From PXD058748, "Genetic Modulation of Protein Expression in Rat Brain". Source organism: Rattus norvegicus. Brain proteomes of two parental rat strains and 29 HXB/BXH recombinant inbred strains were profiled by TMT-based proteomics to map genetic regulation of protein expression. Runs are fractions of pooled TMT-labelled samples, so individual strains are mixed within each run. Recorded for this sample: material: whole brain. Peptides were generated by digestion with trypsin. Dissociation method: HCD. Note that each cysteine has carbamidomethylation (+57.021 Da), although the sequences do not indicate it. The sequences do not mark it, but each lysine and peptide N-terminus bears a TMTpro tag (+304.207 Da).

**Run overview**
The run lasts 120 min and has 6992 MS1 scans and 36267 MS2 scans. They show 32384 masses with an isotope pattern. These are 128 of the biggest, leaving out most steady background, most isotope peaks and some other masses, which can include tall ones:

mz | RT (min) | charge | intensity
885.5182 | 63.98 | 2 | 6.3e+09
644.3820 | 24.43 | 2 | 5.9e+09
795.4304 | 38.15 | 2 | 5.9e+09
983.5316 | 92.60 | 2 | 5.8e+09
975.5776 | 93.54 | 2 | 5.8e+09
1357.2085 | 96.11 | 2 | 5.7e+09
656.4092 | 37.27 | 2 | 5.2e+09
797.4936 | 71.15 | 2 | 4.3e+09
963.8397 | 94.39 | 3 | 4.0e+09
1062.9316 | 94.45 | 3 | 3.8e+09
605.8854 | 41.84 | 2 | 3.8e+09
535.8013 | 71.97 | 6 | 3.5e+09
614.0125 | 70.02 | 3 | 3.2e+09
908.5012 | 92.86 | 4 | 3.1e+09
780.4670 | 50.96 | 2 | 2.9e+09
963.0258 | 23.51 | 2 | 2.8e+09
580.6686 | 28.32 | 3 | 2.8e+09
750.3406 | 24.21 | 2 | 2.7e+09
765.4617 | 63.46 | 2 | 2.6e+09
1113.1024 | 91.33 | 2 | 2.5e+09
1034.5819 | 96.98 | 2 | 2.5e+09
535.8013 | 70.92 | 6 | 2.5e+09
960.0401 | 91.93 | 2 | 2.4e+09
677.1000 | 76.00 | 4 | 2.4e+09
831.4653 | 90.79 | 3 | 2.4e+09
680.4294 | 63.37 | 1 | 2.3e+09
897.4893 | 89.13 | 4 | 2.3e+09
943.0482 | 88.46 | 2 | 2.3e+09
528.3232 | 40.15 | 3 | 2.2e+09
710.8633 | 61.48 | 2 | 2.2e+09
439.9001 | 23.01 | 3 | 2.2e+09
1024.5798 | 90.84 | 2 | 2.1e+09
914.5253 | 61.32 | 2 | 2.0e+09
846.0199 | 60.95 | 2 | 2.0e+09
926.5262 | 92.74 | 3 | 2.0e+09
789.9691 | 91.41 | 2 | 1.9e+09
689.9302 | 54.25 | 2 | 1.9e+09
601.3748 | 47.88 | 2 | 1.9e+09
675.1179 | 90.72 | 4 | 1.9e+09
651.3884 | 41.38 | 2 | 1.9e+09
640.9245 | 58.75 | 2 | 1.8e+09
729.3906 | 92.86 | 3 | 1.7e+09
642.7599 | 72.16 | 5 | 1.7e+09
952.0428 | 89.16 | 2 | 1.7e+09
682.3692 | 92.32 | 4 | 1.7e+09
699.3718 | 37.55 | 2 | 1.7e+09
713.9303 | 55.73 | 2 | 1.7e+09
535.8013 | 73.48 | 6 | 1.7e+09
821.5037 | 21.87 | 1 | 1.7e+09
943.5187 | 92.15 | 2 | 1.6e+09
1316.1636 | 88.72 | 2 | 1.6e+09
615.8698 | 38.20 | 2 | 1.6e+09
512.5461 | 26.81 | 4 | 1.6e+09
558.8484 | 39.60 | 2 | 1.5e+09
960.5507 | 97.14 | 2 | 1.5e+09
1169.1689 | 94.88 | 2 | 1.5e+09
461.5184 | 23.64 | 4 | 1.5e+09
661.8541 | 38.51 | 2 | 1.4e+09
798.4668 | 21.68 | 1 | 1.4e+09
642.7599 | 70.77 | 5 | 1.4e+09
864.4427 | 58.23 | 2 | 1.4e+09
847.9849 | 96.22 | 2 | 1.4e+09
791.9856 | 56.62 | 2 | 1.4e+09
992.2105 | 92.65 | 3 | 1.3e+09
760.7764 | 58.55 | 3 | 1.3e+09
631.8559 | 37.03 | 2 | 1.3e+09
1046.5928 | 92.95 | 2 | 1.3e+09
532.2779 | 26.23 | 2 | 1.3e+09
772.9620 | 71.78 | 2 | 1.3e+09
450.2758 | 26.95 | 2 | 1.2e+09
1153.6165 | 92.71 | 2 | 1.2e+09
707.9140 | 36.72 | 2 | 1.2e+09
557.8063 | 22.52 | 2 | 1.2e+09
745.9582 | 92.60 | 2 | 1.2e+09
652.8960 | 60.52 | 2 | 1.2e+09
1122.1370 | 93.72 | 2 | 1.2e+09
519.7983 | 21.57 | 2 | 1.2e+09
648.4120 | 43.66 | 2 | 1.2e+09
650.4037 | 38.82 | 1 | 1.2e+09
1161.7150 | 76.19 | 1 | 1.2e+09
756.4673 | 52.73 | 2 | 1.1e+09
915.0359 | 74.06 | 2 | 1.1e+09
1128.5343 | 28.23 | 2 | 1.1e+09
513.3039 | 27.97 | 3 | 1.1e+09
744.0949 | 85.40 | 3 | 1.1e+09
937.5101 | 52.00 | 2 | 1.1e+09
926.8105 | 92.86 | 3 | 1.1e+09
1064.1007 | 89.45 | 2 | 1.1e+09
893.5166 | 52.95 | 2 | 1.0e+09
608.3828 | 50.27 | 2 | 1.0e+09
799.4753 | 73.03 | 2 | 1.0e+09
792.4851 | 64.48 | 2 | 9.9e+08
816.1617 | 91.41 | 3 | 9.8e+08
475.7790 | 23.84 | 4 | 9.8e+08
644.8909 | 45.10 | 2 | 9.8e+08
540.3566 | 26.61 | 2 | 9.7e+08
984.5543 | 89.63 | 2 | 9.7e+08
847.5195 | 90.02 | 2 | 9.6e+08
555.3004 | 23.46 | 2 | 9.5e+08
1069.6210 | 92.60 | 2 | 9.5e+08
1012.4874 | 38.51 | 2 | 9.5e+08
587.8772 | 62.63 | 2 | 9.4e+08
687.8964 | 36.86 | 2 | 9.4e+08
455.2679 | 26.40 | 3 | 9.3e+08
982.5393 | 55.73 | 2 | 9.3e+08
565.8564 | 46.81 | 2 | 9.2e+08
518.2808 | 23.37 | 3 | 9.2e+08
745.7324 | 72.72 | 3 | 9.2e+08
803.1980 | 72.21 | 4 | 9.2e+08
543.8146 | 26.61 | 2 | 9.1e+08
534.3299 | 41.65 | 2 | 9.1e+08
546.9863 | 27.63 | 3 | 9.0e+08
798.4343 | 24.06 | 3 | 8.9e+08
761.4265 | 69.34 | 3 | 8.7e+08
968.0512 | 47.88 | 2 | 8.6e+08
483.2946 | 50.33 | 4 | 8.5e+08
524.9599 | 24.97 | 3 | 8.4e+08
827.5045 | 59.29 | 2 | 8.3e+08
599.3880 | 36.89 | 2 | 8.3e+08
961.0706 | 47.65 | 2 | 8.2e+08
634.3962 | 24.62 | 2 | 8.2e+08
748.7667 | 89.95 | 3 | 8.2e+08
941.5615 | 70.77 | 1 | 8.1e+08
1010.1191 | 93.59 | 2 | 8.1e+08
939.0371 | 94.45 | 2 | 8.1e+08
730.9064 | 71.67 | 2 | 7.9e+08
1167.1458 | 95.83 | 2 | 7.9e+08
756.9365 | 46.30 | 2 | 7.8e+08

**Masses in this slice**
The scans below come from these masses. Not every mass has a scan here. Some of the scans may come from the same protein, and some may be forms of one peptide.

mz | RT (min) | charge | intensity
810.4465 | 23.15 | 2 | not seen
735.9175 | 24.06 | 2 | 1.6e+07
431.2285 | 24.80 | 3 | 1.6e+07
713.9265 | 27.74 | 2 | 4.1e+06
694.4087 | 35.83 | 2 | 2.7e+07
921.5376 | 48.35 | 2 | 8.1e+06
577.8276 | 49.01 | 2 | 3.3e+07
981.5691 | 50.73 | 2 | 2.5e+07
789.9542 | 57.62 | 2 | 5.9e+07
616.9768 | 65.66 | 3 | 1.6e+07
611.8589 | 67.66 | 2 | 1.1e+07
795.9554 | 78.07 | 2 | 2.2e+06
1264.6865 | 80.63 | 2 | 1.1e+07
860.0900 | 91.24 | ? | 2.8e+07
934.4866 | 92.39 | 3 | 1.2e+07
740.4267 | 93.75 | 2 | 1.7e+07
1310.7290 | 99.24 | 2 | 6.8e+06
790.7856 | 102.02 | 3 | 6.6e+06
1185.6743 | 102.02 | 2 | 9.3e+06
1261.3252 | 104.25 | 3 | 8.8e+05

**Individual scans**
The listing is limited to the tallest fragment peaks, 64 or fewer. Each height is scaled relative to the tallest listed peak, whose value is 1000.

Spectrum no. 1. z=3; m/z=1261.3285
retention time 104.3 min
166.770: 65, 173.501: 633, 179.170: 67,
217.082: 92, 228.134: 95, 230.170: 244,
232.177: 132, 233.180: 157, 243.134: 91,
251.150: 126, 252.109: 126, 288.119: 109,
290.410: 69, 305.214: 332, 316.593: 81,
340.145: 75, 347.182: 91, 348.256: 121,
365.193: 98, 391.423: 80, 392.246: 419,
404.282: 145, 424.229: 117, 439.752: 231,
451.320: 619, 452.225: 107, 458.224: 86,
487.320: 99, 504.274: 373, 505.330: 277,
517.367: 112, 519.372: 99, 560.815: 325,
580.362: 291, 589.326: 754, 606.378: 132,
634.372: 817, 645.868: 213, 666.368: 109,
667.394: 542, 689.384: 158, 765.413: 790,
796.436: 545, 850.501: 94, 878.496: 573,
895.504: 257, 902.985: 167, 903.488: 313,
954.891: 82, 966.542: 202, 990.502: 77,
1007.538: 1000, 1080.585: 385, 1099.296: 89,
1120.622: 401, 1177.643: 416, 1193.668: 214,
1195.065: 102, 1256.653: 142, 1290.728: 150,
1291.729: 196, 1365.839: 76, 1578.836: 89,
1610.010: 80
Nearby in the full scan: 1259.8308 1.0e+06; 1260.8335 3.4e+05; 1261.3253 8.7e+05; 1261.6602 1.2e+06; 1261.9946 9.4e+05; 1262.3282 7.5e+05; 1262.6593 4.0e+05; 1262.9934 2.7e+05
First choice: SLEMLELGLSEAQVMMALSNHLNAVESEK (secure)
Protein: Kinesin light chain 1 (Klc1, P37285)
Peak identities: {"b6": 1007.538, "b3": 634.372, "b4": 765.413, "y1": 451.320, "b5": 878.496, "y4": 796.436, "y3": 667.394, "b1": 392.246, "b8": 1177.643, "b7": 1120.622, "y7": 1080.585, "cleaved tag": 305.214, "y2": 580.362, "b2": 505.330, "y5": 895.504, "y8": 1193.668, "y6": 966.542, "b9+i": 1291.729, "b9": 1290.728, "a3": 606.378, "int HL": 251.150, "int NH": 252.109, "int SEA": 288.119, "int LSNH": 452.225, "b2-H2O": 487.320, "int NHL": 365.193, "int QV": 228.134, "a5": 850.501, "int SE": 217.082, "int LE": 243.134}

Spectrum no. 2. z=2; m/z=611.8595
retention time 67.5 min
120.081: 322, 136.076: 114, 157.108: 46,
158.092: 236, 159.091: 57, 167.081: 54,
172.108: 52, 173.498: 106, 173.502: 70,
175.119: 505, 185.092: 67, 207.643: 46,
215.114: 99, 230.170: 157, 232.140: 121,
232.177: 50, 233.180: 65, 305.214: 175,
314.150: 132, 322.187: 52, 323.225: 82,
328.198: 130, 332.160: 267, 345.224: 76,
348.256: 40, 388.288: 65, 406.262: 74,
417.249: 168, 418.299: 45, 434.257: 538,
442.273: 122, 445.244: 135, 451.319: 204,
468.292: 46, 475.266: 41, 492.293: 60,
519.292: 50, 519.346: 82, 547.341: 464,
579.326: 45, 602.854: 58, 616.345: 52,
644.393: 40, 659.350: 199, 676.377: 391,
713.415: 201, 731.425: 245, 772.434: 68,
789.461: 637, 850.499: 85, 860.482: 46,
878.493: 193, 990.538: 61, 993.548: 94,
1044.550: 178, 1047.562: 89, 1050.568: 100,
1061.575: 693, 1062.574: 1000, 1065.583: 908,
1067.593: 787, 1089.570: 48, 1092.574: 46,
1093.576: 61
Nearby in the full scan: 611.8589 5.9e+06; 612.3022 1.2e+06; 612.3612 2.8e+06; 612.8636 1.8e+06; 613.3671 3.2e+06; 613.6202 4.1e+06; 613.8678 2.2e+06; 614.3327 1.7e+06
First choice: ELPSFLGR (secure)
Protein: Protein S100-A4 (S100a4, P05942)
Peak identities: {"y7": 789.461, "b1": 434.257, "y1": 175.119, "b2": 547.341, "y6": 676.377, "immonium F": 120.081, "int PSF": 332.160, "b4": 731.425, "y1-NH3": 158.092, "b4-H2O": 713.415, "y6-NH3": 659.350, "b5": 878.493, "cleaved tag": 305.214, "int LPSF": 445.244, "int PSF-H2O": 314.150, "y3-NH3": 328.198, "y2": 232.140, "y2-NH3": 215.114, "a5": 850.499, "a2": 519.346, "y3": 345.224, "a1": 406.262, "y7-NH3": 772.434, "int PS": 185.092, "y4": 492.293, "precursor-H2O²⁺": 602.854, "int PS-H2O": 167.081, "y1-H2O": 157.108, "b5-H2O": 860.482, "y5": 579.326, "y4-NH3": 475.266, "b3": 644.393}

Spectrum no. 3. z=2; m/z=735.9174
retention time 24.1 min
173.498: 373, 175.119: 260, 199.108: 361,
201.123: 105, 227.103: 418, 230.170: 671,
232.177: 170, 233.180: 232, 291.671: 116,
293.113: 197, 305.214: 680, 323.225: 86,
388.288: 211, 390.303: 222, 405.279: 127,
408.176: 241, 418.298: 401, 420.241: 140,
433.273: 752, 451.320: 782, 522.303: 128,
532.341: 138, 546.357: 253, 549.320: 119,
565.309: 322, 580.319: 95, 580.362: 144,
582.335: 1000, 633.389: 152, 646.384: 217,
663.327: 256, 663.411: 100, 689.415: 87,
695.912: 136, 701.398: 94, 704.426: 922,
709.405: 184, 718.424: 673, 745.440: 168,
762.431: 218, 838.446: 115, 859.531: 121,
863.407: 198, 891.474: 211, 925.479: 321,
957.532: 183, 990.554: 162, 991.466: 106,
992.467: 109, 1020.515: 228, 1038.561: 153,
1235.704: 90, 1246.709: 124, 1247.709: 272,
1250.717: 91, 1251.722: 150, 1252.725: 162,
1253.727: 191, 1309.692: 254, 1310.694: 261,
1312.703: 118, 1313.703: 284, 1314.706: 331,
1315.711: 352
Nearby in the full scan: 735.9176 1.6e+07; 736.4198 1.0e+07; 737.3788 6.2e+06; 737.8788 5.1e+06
First choice: QLSEEEK (secure)
Protein: RNA polymerase-associated protein LEO1 (Leo1, Q641X2) (or a close relative)
Peak identities: {"y1": 451.320, "b1": 433.273, "cleaved tag": 305.214, "y5": 925.479, "b2": 546.357, "b6": 1020.515, "b4": 762.431, "b5": 891.474, "y3": 709.405, "y6": 1038.561, "b3": 633.389, "y2": 580.362, "a1": 405.279, "y4": 838.446}

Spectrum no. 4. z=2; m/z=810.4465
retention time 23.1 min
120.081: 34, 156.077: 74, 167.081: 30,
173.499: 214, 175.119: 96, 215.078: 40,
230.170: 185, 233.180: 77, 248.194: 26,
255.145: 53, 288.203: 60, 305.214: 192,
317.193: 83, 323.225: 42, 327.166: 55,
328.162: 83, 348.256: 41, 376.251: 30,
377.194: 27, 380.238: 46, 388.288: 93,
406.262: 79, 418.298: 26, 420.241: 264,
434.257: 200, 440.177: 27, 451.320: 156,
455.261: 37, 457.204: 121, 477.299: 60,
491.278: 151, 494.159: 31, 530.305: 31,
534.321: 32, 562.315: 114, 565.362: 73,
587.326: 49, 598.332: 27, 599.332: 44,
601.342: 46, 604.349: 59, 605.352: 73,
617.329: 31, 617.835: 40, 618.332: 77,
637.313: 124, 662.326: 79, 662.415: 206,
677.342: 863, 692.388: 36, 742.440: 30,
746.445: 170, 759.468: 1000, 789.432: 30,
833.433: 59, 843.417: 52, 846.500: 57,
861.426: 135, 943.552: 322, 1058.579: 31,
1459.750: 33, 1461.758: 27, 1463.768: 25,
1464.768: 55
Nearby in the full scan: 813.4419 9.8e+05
First choice: DAADPSPPNK (secure)
Protein: WW domain-containing adaptor with coiled-coil (Wac, A0ABZ3NNR9)
Peak identities: {"y4": 759.468, "b4": 677.342, "y6": 943.552, "b1": 420.241, "y3": 662.415, "cleaved tag": 305.214, "y1": 451.320, "b2": 491.278, "b6": 861.426, "b3": 562.315, "y2": 565.362, "a6": 833.433, "y5": 846.500, "b6-H2O": 843.417, "a3": 534.321, "y7": 1058.579, "y4-NH3": 742.440}

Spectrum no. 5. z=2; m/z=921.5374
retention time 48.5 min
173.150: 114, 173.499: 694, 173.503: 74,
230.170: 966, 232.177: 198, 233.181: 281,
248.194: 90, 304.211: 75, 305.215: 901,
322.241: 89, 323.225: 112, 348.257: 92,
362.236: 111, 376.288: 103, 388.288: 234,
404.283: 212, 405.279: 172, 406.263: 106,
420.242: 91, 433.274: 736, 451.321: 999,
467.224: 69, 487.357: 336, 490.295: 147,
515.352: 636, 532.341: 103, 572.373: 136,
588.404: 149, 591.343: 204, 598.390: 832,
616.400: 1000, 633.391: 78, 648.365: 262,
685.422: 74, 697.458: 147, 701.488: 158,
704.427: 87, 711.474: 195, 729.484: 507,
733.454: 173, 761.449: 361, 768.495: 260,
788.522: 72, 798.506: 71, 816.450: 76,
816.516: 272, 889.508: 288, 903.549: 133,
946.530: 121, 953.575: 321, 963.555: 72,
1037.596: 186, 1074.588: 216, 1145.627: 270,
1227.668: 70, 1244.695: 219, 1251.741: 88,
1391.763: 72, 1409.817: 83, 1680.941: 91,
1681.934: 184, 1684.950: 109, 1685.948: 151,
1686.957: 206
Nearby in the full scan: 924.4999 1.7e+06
First choice: QGTGLQGQAVFK (secure)
Protein: RNA polymerase-associated protein LEO1 (Leo1, Q641X2)
Peak identities: {"y1": 451.321, "cleaved tag": 305.215, "y2": 598.390, "b1": 433.274, "b5": 761.449, "y6": 953.575, "b6": 889.508, "b9": 1145.627, "b4": 648.365, "y4": 768.495, "b10": 1244.695, "b8": 1074.588, "b3": 591.343, "a5": 733.454, "a1": 405.279, "b2": 490.295, "y3": 697.458, "b7": 946.530, "y9": 1251.741, "y11": 1409.817, "b11": 1391.763, "b10-NH3": 1227.668}

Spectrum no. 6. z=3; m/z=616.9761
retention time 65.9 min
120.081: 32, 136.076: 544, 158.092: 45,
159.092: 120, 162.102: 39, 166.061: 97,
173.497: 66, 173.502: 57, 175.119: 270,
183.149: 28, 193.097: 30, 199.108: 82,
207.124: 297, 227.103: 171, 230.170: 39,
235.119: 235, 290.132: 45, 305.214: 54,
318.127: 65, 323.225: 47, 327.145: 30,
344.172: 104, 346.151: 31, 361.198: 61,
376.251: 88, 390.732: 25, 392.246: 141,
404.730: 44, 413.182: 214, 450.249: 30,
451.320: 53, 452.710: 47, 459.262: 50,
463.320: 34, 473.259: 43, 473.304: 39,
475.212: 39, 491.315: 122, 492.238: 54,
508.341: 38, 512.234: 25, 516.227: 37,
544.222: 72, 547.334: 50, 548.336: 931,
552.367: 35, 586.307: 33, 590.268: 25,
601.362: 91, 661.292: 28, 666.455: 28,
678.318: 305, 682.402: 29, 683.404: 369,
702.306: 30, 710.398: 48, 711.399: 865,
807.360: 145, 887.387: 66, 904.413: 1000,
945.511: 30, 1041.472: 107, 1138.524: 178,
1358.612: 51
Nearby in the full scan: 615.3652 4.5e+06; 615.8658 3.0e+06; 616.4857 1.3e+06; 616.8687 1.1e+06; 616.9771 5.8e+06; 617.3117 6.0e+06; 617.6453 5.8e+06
First choice: SVGYPHPEWMWR (secure)
Protein: Neuroplastin (Nptn, P97546)
Peak identities: {"y6": 904.413, "b3": 548.336, "b4": 711.399, "immonium Y": 136.076, "a4": 683.404, "y4": 678.318, "int PH-CO": 207.124, "y1": 175.119, "int PH": 235.119, "int PEW": 413.182, "y8": 1138.524, "int PE": 227.103, "y5": 807.360, "b1": 392.246, "b2": 491.315, "immonium W": 159.092, "y7": 1041.472, "y2-NH3": 344.172, "int PE-CO": 199.108, "int PEWM": 544.222, "y6-NH3": 887.387, "int WM": 318.127, "y2": 361.198, "y3": 492.238, "cleaved tag": 305.214, "y10": 1358.612, "y6²⁺": 452.710, "y1-NH3": 158.092, "int WM-CO": 290.132, "b6²⁺": 473.259, "b2-H2O": 473.304, "y3-NH3": 475.212, "a2": 463.320, "b8²⁺": 586.307, "b6": 945.511, "y4-NH3": 661.292, "y7-H2O²⁺": 512.234}

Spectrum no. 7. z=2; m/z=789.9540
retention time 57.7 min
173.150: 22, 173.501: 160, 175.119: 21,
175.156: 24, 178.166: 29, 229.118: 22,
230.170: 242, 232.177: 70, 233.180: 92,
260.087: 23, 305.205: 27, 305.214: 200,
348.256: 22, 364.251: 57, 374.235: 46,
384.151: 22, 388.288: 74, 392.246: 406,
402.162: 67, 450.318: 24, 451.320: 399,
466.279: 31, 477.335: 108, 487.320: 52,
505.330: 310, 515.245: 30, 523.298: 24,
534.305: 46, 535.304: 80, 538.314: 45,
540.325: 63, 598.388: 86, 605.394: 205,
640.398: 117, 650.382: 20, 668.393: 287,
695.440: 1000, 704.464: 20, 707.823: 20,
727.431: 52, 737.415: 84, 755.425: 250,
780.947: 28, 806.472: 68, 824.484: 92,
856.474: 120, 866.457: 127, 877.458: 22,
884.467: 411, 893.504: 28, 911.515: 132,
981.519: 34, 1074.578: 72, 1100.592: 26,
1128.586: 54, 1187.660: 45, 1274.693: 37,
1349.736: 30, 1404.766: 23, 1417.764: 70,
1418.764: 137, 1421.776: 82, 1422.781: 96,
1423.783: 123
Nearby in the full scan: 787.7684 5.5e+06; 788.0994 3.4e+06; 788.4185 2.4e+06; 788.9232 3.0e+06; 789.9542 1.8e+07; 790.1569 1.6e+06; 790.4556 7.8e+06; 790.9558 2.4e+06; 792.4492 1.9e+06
First choice: SLYSEPFK (secure)
Protein: Microtubule-associated protein 6 (Map6, Q63560)
Peak identities: {"y3": 695.440, "b5": 884.467, "b1": 392.246, "y1": 451.320, "b2": 505.330, "b3": 668.393, "b4": 755.425, "cleaved tag": 305.214, "y5": 911.515, "b5-H2O": 866.457, "a5": 856.474, "a3": 640.398, "a2": 477.335, "y4": 824.484, "y2": 598.388, "b4-H2O": 737.415, "y6": 1074.578, "y4-H2O": 806.472, "a1": 364.251, "b7": 1128.586, "a4": 727.431, "b2-H2O": 487.320, "y7": 1187.660, "b6": 981.519, "precursor-H2O²⁺": 780.947, "y5-H2O": 893.504, "a7": 1100.592, "b3-H2O": 650.382}

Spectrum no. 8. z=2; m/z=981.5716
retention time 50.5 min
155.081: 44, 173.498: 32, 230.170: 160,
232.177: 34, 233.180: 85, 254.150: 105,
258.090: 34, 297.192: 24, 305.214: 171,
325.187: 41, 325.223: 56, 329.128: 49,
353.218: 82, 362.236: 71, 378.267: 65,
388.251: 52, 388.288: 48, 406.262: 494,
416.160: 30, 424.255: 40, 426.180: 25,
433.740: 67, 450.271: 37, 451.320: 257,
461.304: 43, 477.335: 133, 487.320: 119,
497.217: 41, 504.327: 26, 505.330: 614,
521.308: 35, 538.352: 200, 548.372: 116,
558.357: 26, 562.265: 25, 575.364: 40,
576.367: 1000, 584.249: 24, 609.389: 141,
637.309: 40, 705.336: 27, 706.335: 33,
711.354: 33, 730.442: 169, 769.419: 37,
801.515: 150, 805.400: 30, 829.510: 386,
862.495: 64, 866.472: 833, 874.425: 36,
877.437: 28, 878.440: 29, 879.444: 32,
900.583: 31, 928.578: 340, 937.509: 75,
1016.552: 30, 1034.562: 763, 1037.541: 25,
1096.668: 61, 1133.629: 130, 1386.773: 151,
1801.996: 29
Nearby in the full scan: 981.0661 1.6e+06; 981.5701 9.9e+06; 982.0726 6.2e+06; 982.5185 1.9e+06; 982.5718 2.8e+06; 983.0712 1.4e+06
First choice: TVAPGVVPAPCASK (secure)
Protein: Copine-7 (Cpne7, H1UBN0)
Peak identities: {"b3": 576.367, "y5": 866.472, "y7": 1034.562, "b2": 505.330, "b1": 406.262, "b6": 829.510, "b7": 928.578, "y1": 451.320, "y2": 538.352, "cleaved tag": 305.214, "b5": 730.442, "y11": 1386.773, "a6": 801.515, "y3": 609.389, "a2": 477.335, "y8": 1133.629, "b2-H2O": 487.320, "a3": 548.372, "int PGV": 254.150, "int PGVV": 353.218, "y6": 937.509, "a1": 378.267, "b9": 1096.668, "int APC": 329.128, "int PG": 155.081, "int VAPG": 325.187, "int PAPCA": 497.217, "y4": 769.419, "int PGVVP": 450.271, "int PGVVPA": 521.308, "int PC": 258.090, "a7": 900.583, "y7-H2O": 1016.552, "int PCAS": 416.160, "b3-H2O": 558.357, "int PAPC": 426.180, "int PAPCAS": 584.249}

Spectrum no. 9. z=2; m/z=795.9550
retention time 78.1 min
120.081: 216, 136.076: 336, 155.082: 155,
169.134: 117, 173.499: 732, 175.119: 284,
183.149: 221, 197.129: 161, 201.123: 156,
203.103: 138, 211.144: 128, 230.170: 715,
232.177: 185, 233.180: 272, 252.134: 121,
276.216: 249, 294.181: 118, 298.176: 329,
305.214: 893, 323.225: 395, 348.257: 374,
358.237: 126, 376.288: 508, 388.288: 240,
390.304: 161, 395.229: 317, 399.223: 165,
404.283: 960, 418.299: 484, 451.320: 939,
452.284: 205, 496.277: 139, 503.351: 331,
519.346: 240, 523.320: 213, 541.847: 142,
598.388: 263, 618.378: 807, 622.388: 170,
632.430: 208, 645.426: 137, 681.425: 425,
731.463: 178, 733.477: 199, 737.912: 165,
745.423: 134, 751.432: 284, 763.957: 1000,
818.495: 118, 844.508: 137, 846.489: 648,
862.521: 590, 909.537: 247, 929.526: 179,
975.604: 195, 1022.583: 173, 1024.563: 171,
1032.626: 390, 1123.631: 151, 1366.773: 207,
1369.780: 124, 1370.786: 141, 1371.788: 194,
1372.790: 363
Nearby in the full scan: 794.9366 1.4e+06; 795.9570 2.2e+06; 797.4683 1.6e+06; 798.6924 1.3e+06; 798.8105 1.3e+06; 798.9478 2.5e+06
First choice: VVDLDM(ox)FK (secure)
Protein: Prolyl endopeptidase-like (Prepl, Q5HZA6)
Peak identities: {"precursor-CH4SO²⁺": 763.957, "b1": 404.283, "y1": 451.320, "cleaved tag": 305.214, "b3": 618.378, "b5": 846.489, "a1": 376.288, "y3-CH4SO": 681.425, "b2": 503.351, "y2": 598.388, "y5-CH4SO": 909.537, "immonium F": 120.081, "b6-CH4SO": 929.526, "b4": 731.463, "y6-CH4SO": 1024.563, "y7-CH4SO": 1123.631, "y3": 745.423, "a5": 818.495}

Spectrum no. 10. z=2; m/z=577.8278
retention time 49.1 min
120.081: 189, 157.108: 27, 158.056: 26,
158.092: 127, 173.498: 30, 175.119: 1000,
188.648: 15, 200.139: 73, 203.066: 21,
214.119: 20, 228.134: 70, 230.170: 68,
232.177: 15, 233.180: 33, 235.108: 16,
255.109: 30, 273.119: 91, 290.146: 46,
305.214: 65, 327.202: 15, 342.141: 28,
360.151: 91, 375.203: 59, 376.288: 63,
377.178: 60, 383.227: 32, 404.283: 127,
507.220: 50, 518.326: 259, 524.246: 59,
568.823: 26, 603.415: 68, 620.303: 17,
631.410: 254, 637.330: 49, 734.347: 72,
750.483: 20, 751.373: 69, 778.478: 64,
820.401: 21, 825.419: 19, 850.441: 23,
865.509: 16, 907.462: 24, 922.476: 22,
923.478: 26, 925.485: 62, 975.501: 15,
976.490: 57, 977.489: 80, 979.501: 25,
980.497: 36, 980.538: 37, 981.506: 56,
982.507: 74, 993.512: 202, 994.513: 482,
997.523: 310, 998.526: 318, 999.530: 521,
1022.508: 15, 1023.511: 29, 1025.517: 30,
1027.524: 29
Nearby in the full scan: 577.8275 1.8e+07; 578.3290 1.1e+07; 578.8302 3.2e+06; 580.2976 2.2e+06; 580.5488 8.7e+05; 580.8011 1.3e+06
First choice: VNLFSDR (secure)
Protein: Thy-1 membrane glycoprotein (Thy1, P01830)
Peak identities: {"y1": 175.119, "b2": 518.326, "b3": 631.410, "immonium F": 120.081, "b1": 404.283, "y1-NH3": 158.092, "y3-NH3": 360.151, "y2-NH3": 273.119, "int NL-CO": 200.139, "y6-NH3": 734.347, "int NL": 228.134, "y6": 751.373, "a3": 603.415, "cleaved tag": 305.214, "b4": 778.478, "a1": 376.288, "y3": 377.178, "int NLF": 375.203, "y4": 524.246, "y4-NH3": 507.220, "y5": 637.330, "y2": 290.146, "b6": 980.538, "y1-H2O": 157.108, "precursor-H2O²⁺": 568.823, "int SD": 203.066, "a4": 750.483, "y5-NH3": 620.303, "int FS": 235.108, "b5": 865.509}

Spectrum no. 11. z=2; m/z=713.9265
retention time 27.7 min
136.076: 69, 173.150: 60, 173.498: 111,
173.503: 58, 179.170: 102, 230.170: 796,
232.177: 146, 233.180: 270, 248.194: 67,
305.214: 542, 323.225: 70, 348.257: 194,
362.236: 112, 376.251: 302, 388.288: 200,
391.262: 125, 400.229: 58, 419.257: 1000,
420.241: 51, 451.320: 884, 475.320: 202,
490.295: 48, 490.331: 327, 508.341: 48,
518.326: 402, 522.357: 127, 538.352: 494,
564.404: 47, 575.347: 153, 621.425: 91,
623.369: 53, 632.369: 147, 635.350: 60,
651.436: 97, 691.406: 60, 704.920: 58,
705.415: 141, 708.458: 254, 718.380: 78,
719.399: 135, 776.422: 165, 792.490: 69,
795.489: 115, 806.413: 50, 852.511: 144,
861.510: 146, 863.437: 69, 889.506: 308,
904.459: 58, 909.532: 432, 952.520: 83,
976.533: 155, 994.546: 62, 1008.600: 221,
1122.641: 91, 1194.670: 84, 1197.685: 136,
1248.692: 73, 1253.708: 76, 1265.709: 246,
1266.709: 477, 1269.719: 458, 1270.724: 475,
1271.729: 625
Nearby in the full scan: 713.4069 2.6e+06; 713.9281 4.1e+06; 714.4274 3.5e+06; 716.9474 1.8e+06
First choice: NVGGSGLSK (secure)
Protein: Purine-rich element-binding protein gamma (Purg, A6IVT5)
Peak identities: {"b1": 419.257, "y1": 451.320, "cleaved tag": 305.214, "y2": 538.352, "y7": 909.532, "b2": 518.326, "a2": 490.331, "b7": 889.506, "y4": 708.458, "y8": 1008.600, "b6": 776.422, "b8": 976.533, "b3": 575.347, "b4": 632.369, "a7": 861.510, "y6": 852.511, "precursor-NH3²⁺": 705.415, "b5": 719.399, "a1": 391.262, "y5": 795.489, "y3": 651.436, "a5": 691.406, "precursor-H2O²⁺": 704.920}

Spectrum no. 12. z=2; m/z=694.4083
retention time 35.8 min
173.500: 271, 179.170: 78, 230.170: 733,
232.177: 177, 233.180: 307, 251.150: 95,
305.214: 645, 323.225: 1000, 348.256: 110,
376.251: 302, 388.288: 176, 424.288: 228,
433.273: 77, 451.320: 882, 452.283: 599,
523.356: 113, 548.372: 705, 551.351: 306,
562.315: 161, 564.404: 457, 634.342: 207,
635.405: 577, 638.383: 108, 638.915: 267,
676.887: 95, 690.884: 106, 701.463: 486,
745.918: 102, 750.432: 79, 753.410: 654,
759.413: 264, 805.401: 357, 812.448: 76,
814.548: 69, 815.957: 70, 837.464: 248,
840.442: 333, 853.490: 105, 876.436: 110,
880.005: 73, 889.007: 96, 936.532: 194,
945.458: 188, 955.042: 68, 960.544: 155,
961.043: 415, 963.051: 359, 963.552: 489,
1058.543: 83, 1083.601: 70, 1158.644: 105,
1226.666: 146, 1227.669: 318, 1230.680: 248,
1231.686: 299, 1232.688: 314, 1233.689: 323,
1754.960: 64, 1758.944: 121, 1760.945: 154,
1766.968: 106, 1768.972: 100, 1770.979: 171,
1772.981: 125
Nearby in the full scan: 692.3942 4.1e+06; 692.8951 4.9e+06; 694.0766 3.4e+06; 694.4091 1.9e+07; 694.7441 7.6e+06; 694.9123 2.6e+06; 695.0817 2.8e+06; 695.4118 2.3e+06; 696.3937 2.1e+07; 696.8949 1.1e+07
First choice: FVSDSPK (secure)
Protein: Myosin phosphatase Rho interacting protein (Mprip, A0A0G2JUR5)
Peak identities: {"y1": 451.320, "y2": 548.372, "b4": 753.410, "cleaved tag": 305.214, "b1": 452.283, "y3": 635.405, "b5": 840.442, "b2": 551.351, "y5": 837.464, "a1": 424.288, "y6": 936.532, "a2": 523.356, "b3": 638.383, "y4": 750.432, "a5": 812.448}

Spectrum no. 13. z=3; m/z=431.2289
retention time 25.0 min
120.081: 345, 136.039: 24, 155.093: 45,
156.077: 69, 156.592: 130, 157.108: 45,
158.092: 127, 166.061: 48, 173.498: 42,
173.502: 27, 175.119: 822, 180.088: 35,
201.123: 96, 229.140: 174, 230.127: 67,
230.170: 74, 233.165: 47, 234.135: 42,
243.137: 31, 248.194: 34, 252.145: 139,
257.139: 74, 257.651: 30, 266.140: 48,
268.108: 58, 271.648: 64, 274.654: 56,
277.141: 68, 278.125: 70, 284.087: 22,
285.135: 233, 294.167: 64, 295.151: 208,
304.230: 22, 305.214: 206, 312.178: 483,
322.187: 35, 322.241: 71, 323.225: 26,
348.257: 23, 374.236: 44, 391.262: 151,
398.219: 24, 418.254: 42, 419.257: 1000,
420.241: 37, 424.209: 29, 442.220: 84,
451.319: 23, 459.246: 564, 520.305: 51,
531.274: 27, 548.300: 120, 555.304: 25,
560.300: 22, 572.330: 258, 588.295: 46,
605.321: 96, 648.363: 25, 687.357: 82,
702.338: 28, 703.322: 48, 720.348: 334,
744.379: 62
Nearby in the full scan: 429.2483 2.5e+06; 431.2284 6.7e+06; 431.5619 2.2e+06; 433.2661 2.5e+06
First choice: NEGDLFHR (secure)
Protein: Dedicator of cytokinesis protein 4 (Dock4, A0A8I5ZNR8)
Peak identities: {"b1": 419.257, "y1": 175.119, "y3": 459.246, "y2": 312.178, "immonium F": 120.081, "b4": 720.348, "y4": 572.330, "int FH": 285.135, "y2-NH3": 295.151, "cleaved tag": 305.214, "a1": 391.262, "y2²⁺": 156.592, "y1-NH3": 158.092, "b2": 548.300, "b3": 605.321, "y3-NH3": 442.220, "y5": 687.357, "int FH-CO": 257.139, "y3²⁺": 230.127, "y2-H2O": 294.167, "y6": 744.379, "a2": 520.305, "b4-NH3": 703.322, "b3-NH3": 588.295, "y1-H2O": 157.108, "b4-H2O": 702.338, "b2-NH3": 531.274, "y4-NH3": 555.304, "int LFH": 398.219}

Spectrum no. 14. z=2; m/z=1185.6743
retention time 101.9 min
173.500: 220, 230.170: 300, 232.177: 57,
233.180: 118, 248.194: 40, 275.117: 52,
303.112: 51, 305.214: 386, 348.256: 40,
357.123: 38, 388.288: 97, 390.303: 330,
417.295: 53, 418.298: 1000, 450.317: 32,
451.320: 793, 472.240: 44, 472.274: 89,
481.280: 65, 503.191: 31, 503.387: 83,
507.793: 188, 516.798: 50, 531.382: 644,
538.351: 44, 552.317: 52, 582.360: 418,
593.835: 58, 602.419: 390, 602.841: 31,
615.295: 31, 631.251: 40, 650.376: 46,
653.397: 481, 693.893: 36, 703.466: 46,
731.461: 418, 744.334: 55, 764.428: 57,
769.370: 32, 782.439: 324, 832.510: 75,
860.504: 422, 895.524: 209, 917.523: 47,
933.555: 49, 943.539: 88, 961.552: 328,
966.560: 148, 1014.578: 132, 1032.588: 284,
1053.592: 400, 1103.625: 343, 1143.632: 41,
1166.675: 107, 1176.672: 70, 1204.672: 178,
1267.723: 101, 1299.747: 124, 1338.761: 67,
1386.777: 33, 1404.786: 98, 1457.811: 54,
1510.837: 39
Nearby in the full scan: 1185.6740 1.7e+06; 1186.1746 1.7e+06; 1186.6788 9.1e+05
First choice: LLAEETAATISAIEAMK (secure)
Protein: Myosin phosphatase Rho interacting protein (Mprip, A0A0G2JUR5)
Peak identities: {"b1": 418.298, "y1": 451.320, "b2": 531.382, "y3": 653.397, "b5": 860.504, "b4": 731.461, "y2": 582.360, "y7": 1053.592, "b3": 602.419, "cleaved tag": 305.214, "b8": 1103.625, "a1": 390.303, "b6": 961.552, "y4": 782.439, "b7": 1032.588, "y5": 895.524, "b9": 1204.672, "y6": 966.560, "b7-H2O": 1014.578, "b10-H2O": 1299.747, "y8": 1166.675, "y9": 1267.723, "b11": 1404.786, "b6-H2O": 943.539, "a2": 503.387, "a5": 832.510, "precursor-H2O²⁺": 1176.672, "y10": 1338.761, "y4-H2O": 764.428, "b12-H2O": 1457.811, "a6": 933.555, "a4": 703.466, "y12": 1510.837, "b11-H2O": 1386.777}

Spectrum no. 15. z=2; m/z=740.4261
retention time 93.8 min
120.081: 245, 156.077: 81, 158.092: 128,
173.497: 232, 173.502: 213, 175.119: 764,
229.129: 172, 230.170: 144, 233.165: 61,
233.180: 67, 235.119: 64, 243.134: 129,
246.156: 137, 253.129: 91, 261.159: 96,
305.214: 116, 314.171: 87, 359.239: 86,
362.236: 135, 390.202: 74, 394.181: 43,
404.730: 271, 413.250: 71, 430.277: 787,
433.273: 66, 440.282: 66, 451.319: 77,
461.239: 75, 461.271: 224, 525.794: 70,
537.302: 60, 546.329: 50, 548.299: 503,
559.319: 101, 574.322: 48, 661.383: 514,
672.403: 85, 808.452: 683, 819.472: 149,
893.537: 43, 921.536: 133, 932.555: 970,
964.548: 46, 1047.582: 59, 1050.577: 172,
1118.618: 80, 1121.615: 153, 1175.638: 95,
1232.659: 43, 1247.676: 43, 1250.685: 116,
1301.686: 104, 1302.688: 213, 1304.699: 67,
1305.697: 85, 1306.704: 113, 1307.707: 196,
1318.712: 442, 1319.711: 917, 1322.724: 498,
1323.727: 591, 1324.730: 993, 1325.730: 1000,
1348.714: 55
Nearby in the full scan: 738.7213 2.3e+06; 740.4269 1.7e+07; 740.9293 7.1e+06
First choice: GADIFLEALAR (secure)
Protein: Glycogen [starch] synthase, muscle (Gys1, A2RRU1)
Peak identities: {"y8": 932.555, "y4": 430.277, "y1": 175.119, "b5": 808.452, "b4": 661.383, "b3": 548.299, "immonium F": 120.081, "b7": 1050.577, "y2-NH3": 229.129, "b8": 1121.615, "y7": 819.472, "y2": 246.156, "b1": 362.236, "b6": 921.536, "int LE": 243.134, "y1-NH3": 158.092, "cleaved tag": 305.214, "y5": 559.319, "int IF": 261.159, "int LEA": 314.171, "y3": 359.239, "y6": 672.403, "y10": 1118.618, "int FLEA": 461.239, "int FLE": 390.202, "y4-NH3": 413.250, "b2": 433.273, "int IF-CO": 233.165, "y9": 1047.582, "a6": 893.537}

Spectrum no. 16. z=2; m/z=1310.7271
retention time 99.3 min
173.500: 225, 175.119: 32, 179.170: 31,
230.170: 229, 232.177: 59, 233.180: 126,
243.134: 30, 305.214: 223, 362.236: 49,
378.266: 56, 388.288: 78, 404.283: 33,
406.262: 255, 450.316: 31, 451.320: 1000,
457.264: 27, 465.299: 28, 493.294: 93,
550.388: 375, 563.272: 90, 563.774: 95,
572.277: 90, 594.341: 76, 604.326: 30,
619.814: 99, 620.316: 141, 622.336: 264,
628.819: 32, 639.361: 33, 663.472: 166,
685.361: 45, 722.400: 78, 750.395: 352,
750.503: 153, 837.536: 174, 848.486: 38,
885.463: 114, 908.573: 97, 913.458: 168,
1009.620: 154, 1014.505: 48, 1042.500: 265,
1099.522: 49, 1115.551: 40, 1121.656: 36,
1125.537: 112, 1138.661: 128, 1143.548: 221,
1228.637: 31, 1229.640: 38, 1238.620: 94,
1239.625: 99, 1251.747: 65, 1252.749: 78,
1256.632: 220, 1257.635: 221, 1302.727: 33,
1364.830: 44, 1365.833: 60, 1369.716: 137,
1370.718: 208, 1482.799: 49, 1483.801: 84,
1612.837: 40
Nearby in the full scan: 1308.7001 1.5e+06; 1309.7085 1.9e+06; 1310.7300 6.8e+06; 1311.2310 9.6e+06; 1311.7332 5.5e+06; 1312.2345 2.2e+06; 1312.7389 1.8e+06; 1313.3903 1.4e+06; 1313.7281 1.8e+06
First choice: TSEQYETLLIETASSLVK (secure)
Protein: A-kinase anchor protein 5 (Akap5, P24587)
Peak identities: {"y1": 451.320, "y2": 550.388, "b4": 750.395, "b6": 1042.500, "b3": 622.336, "b1": 406.262, "cleaved tag": 305.214, "b7": 1143.548, "b8+i": 1257.635, "b8": 1256.632, "b9+i": 1370.718, "y5": 837.536, "b5": 913.458, "y3": 663.472, "y7": 1009.620, "y4": 750.503, "b9": 1369.716, "y8": 1138.661, "a5": 885.463, "b7-H2O": 1125.537, "b8-H2O+i": 1239.625, "y6": 908.573, "b8-H2O": 1238.620, "b2": 493.294, "b10+i": 1483.801, "a4": 722.400, "y9+i": 1252.749, "a3": 594.341, "y9": 1251.747, "y10+i": 1365.833, "a1": 378.266, "b10": 1482.799, "a6": 1014.505, "y10": 1364.830, "a7": 1115.551, "a8+i": 1229.640, "a8": 1228.637, "int IE": 243.134, "b3-H2O": 604.326, "a2": 465.299, "int ETLL": 457.264}

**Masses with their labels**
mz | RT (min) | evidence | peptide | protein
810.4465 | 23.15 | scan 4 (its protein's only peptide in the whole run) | DAADPSPPNK | Wac (rests on one peptide)
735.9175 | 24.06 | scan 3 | QLSEEEK | Leo1 (or a close relative)
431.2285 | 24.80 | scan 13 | NEGDLFHR | Dock4
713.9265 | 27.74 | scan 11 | NVGGSGLSK | Purg
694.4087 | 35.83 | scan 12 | FVSDSPK | Mprip
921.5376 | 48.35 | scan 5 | QGTGLQGQAVFK | Leo1
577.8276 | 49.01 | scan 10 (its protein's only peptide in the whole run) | VNLFSDR | Thy1 (rests on one peptide)
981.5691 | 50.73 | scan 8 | TVAPGVVPAPCASK | Cpne7
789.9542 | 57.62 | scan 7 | SLYSEPFK | Map6
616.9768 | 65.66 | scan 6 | SVGYPHPEWMWR | Nptn
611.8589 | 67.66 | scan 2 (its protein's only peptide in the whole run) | ELPSFLGR | S100a4 (rests on one peptide)
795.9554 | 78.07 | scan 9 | VVDLDM(ox)FK | Prepl
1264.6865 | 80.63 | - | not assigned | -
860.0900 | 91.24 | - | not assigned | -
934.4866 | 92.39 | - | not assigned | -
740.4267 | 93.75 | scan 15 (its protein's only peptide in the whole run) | GADIFLEALAR | Gys1 (rests on one peptide)
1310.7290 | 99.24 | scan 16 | TSEQYETLLIETASSLVK | Akap5
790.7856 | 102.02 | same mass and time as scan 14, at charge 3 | LLAEETAATISAIEAMK | Mprip
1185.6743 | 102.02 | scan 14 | LLAEETAATISAIEAMK | Mprip
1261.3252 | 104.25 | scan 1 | SLEMLELGLSEAQVMMALSNHLNAVESEK | Klc1

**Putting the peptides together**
- Scans 3 and 5: 2 peptides of RNA polymerase-associated protein LEO1 (Leo1, Q641X2). These scans cover residues 215-221 and 487-498 of its 678 residues. 1 of the peptides could also come from a close relative.
- Scans 12 and 14: 2 peptides of Myosin phosphatase Rho interacting protein (Mprip, A0A0G2JUR5). These scans cover residues 1223-1229 and 2150-2166 of its 2428 residues.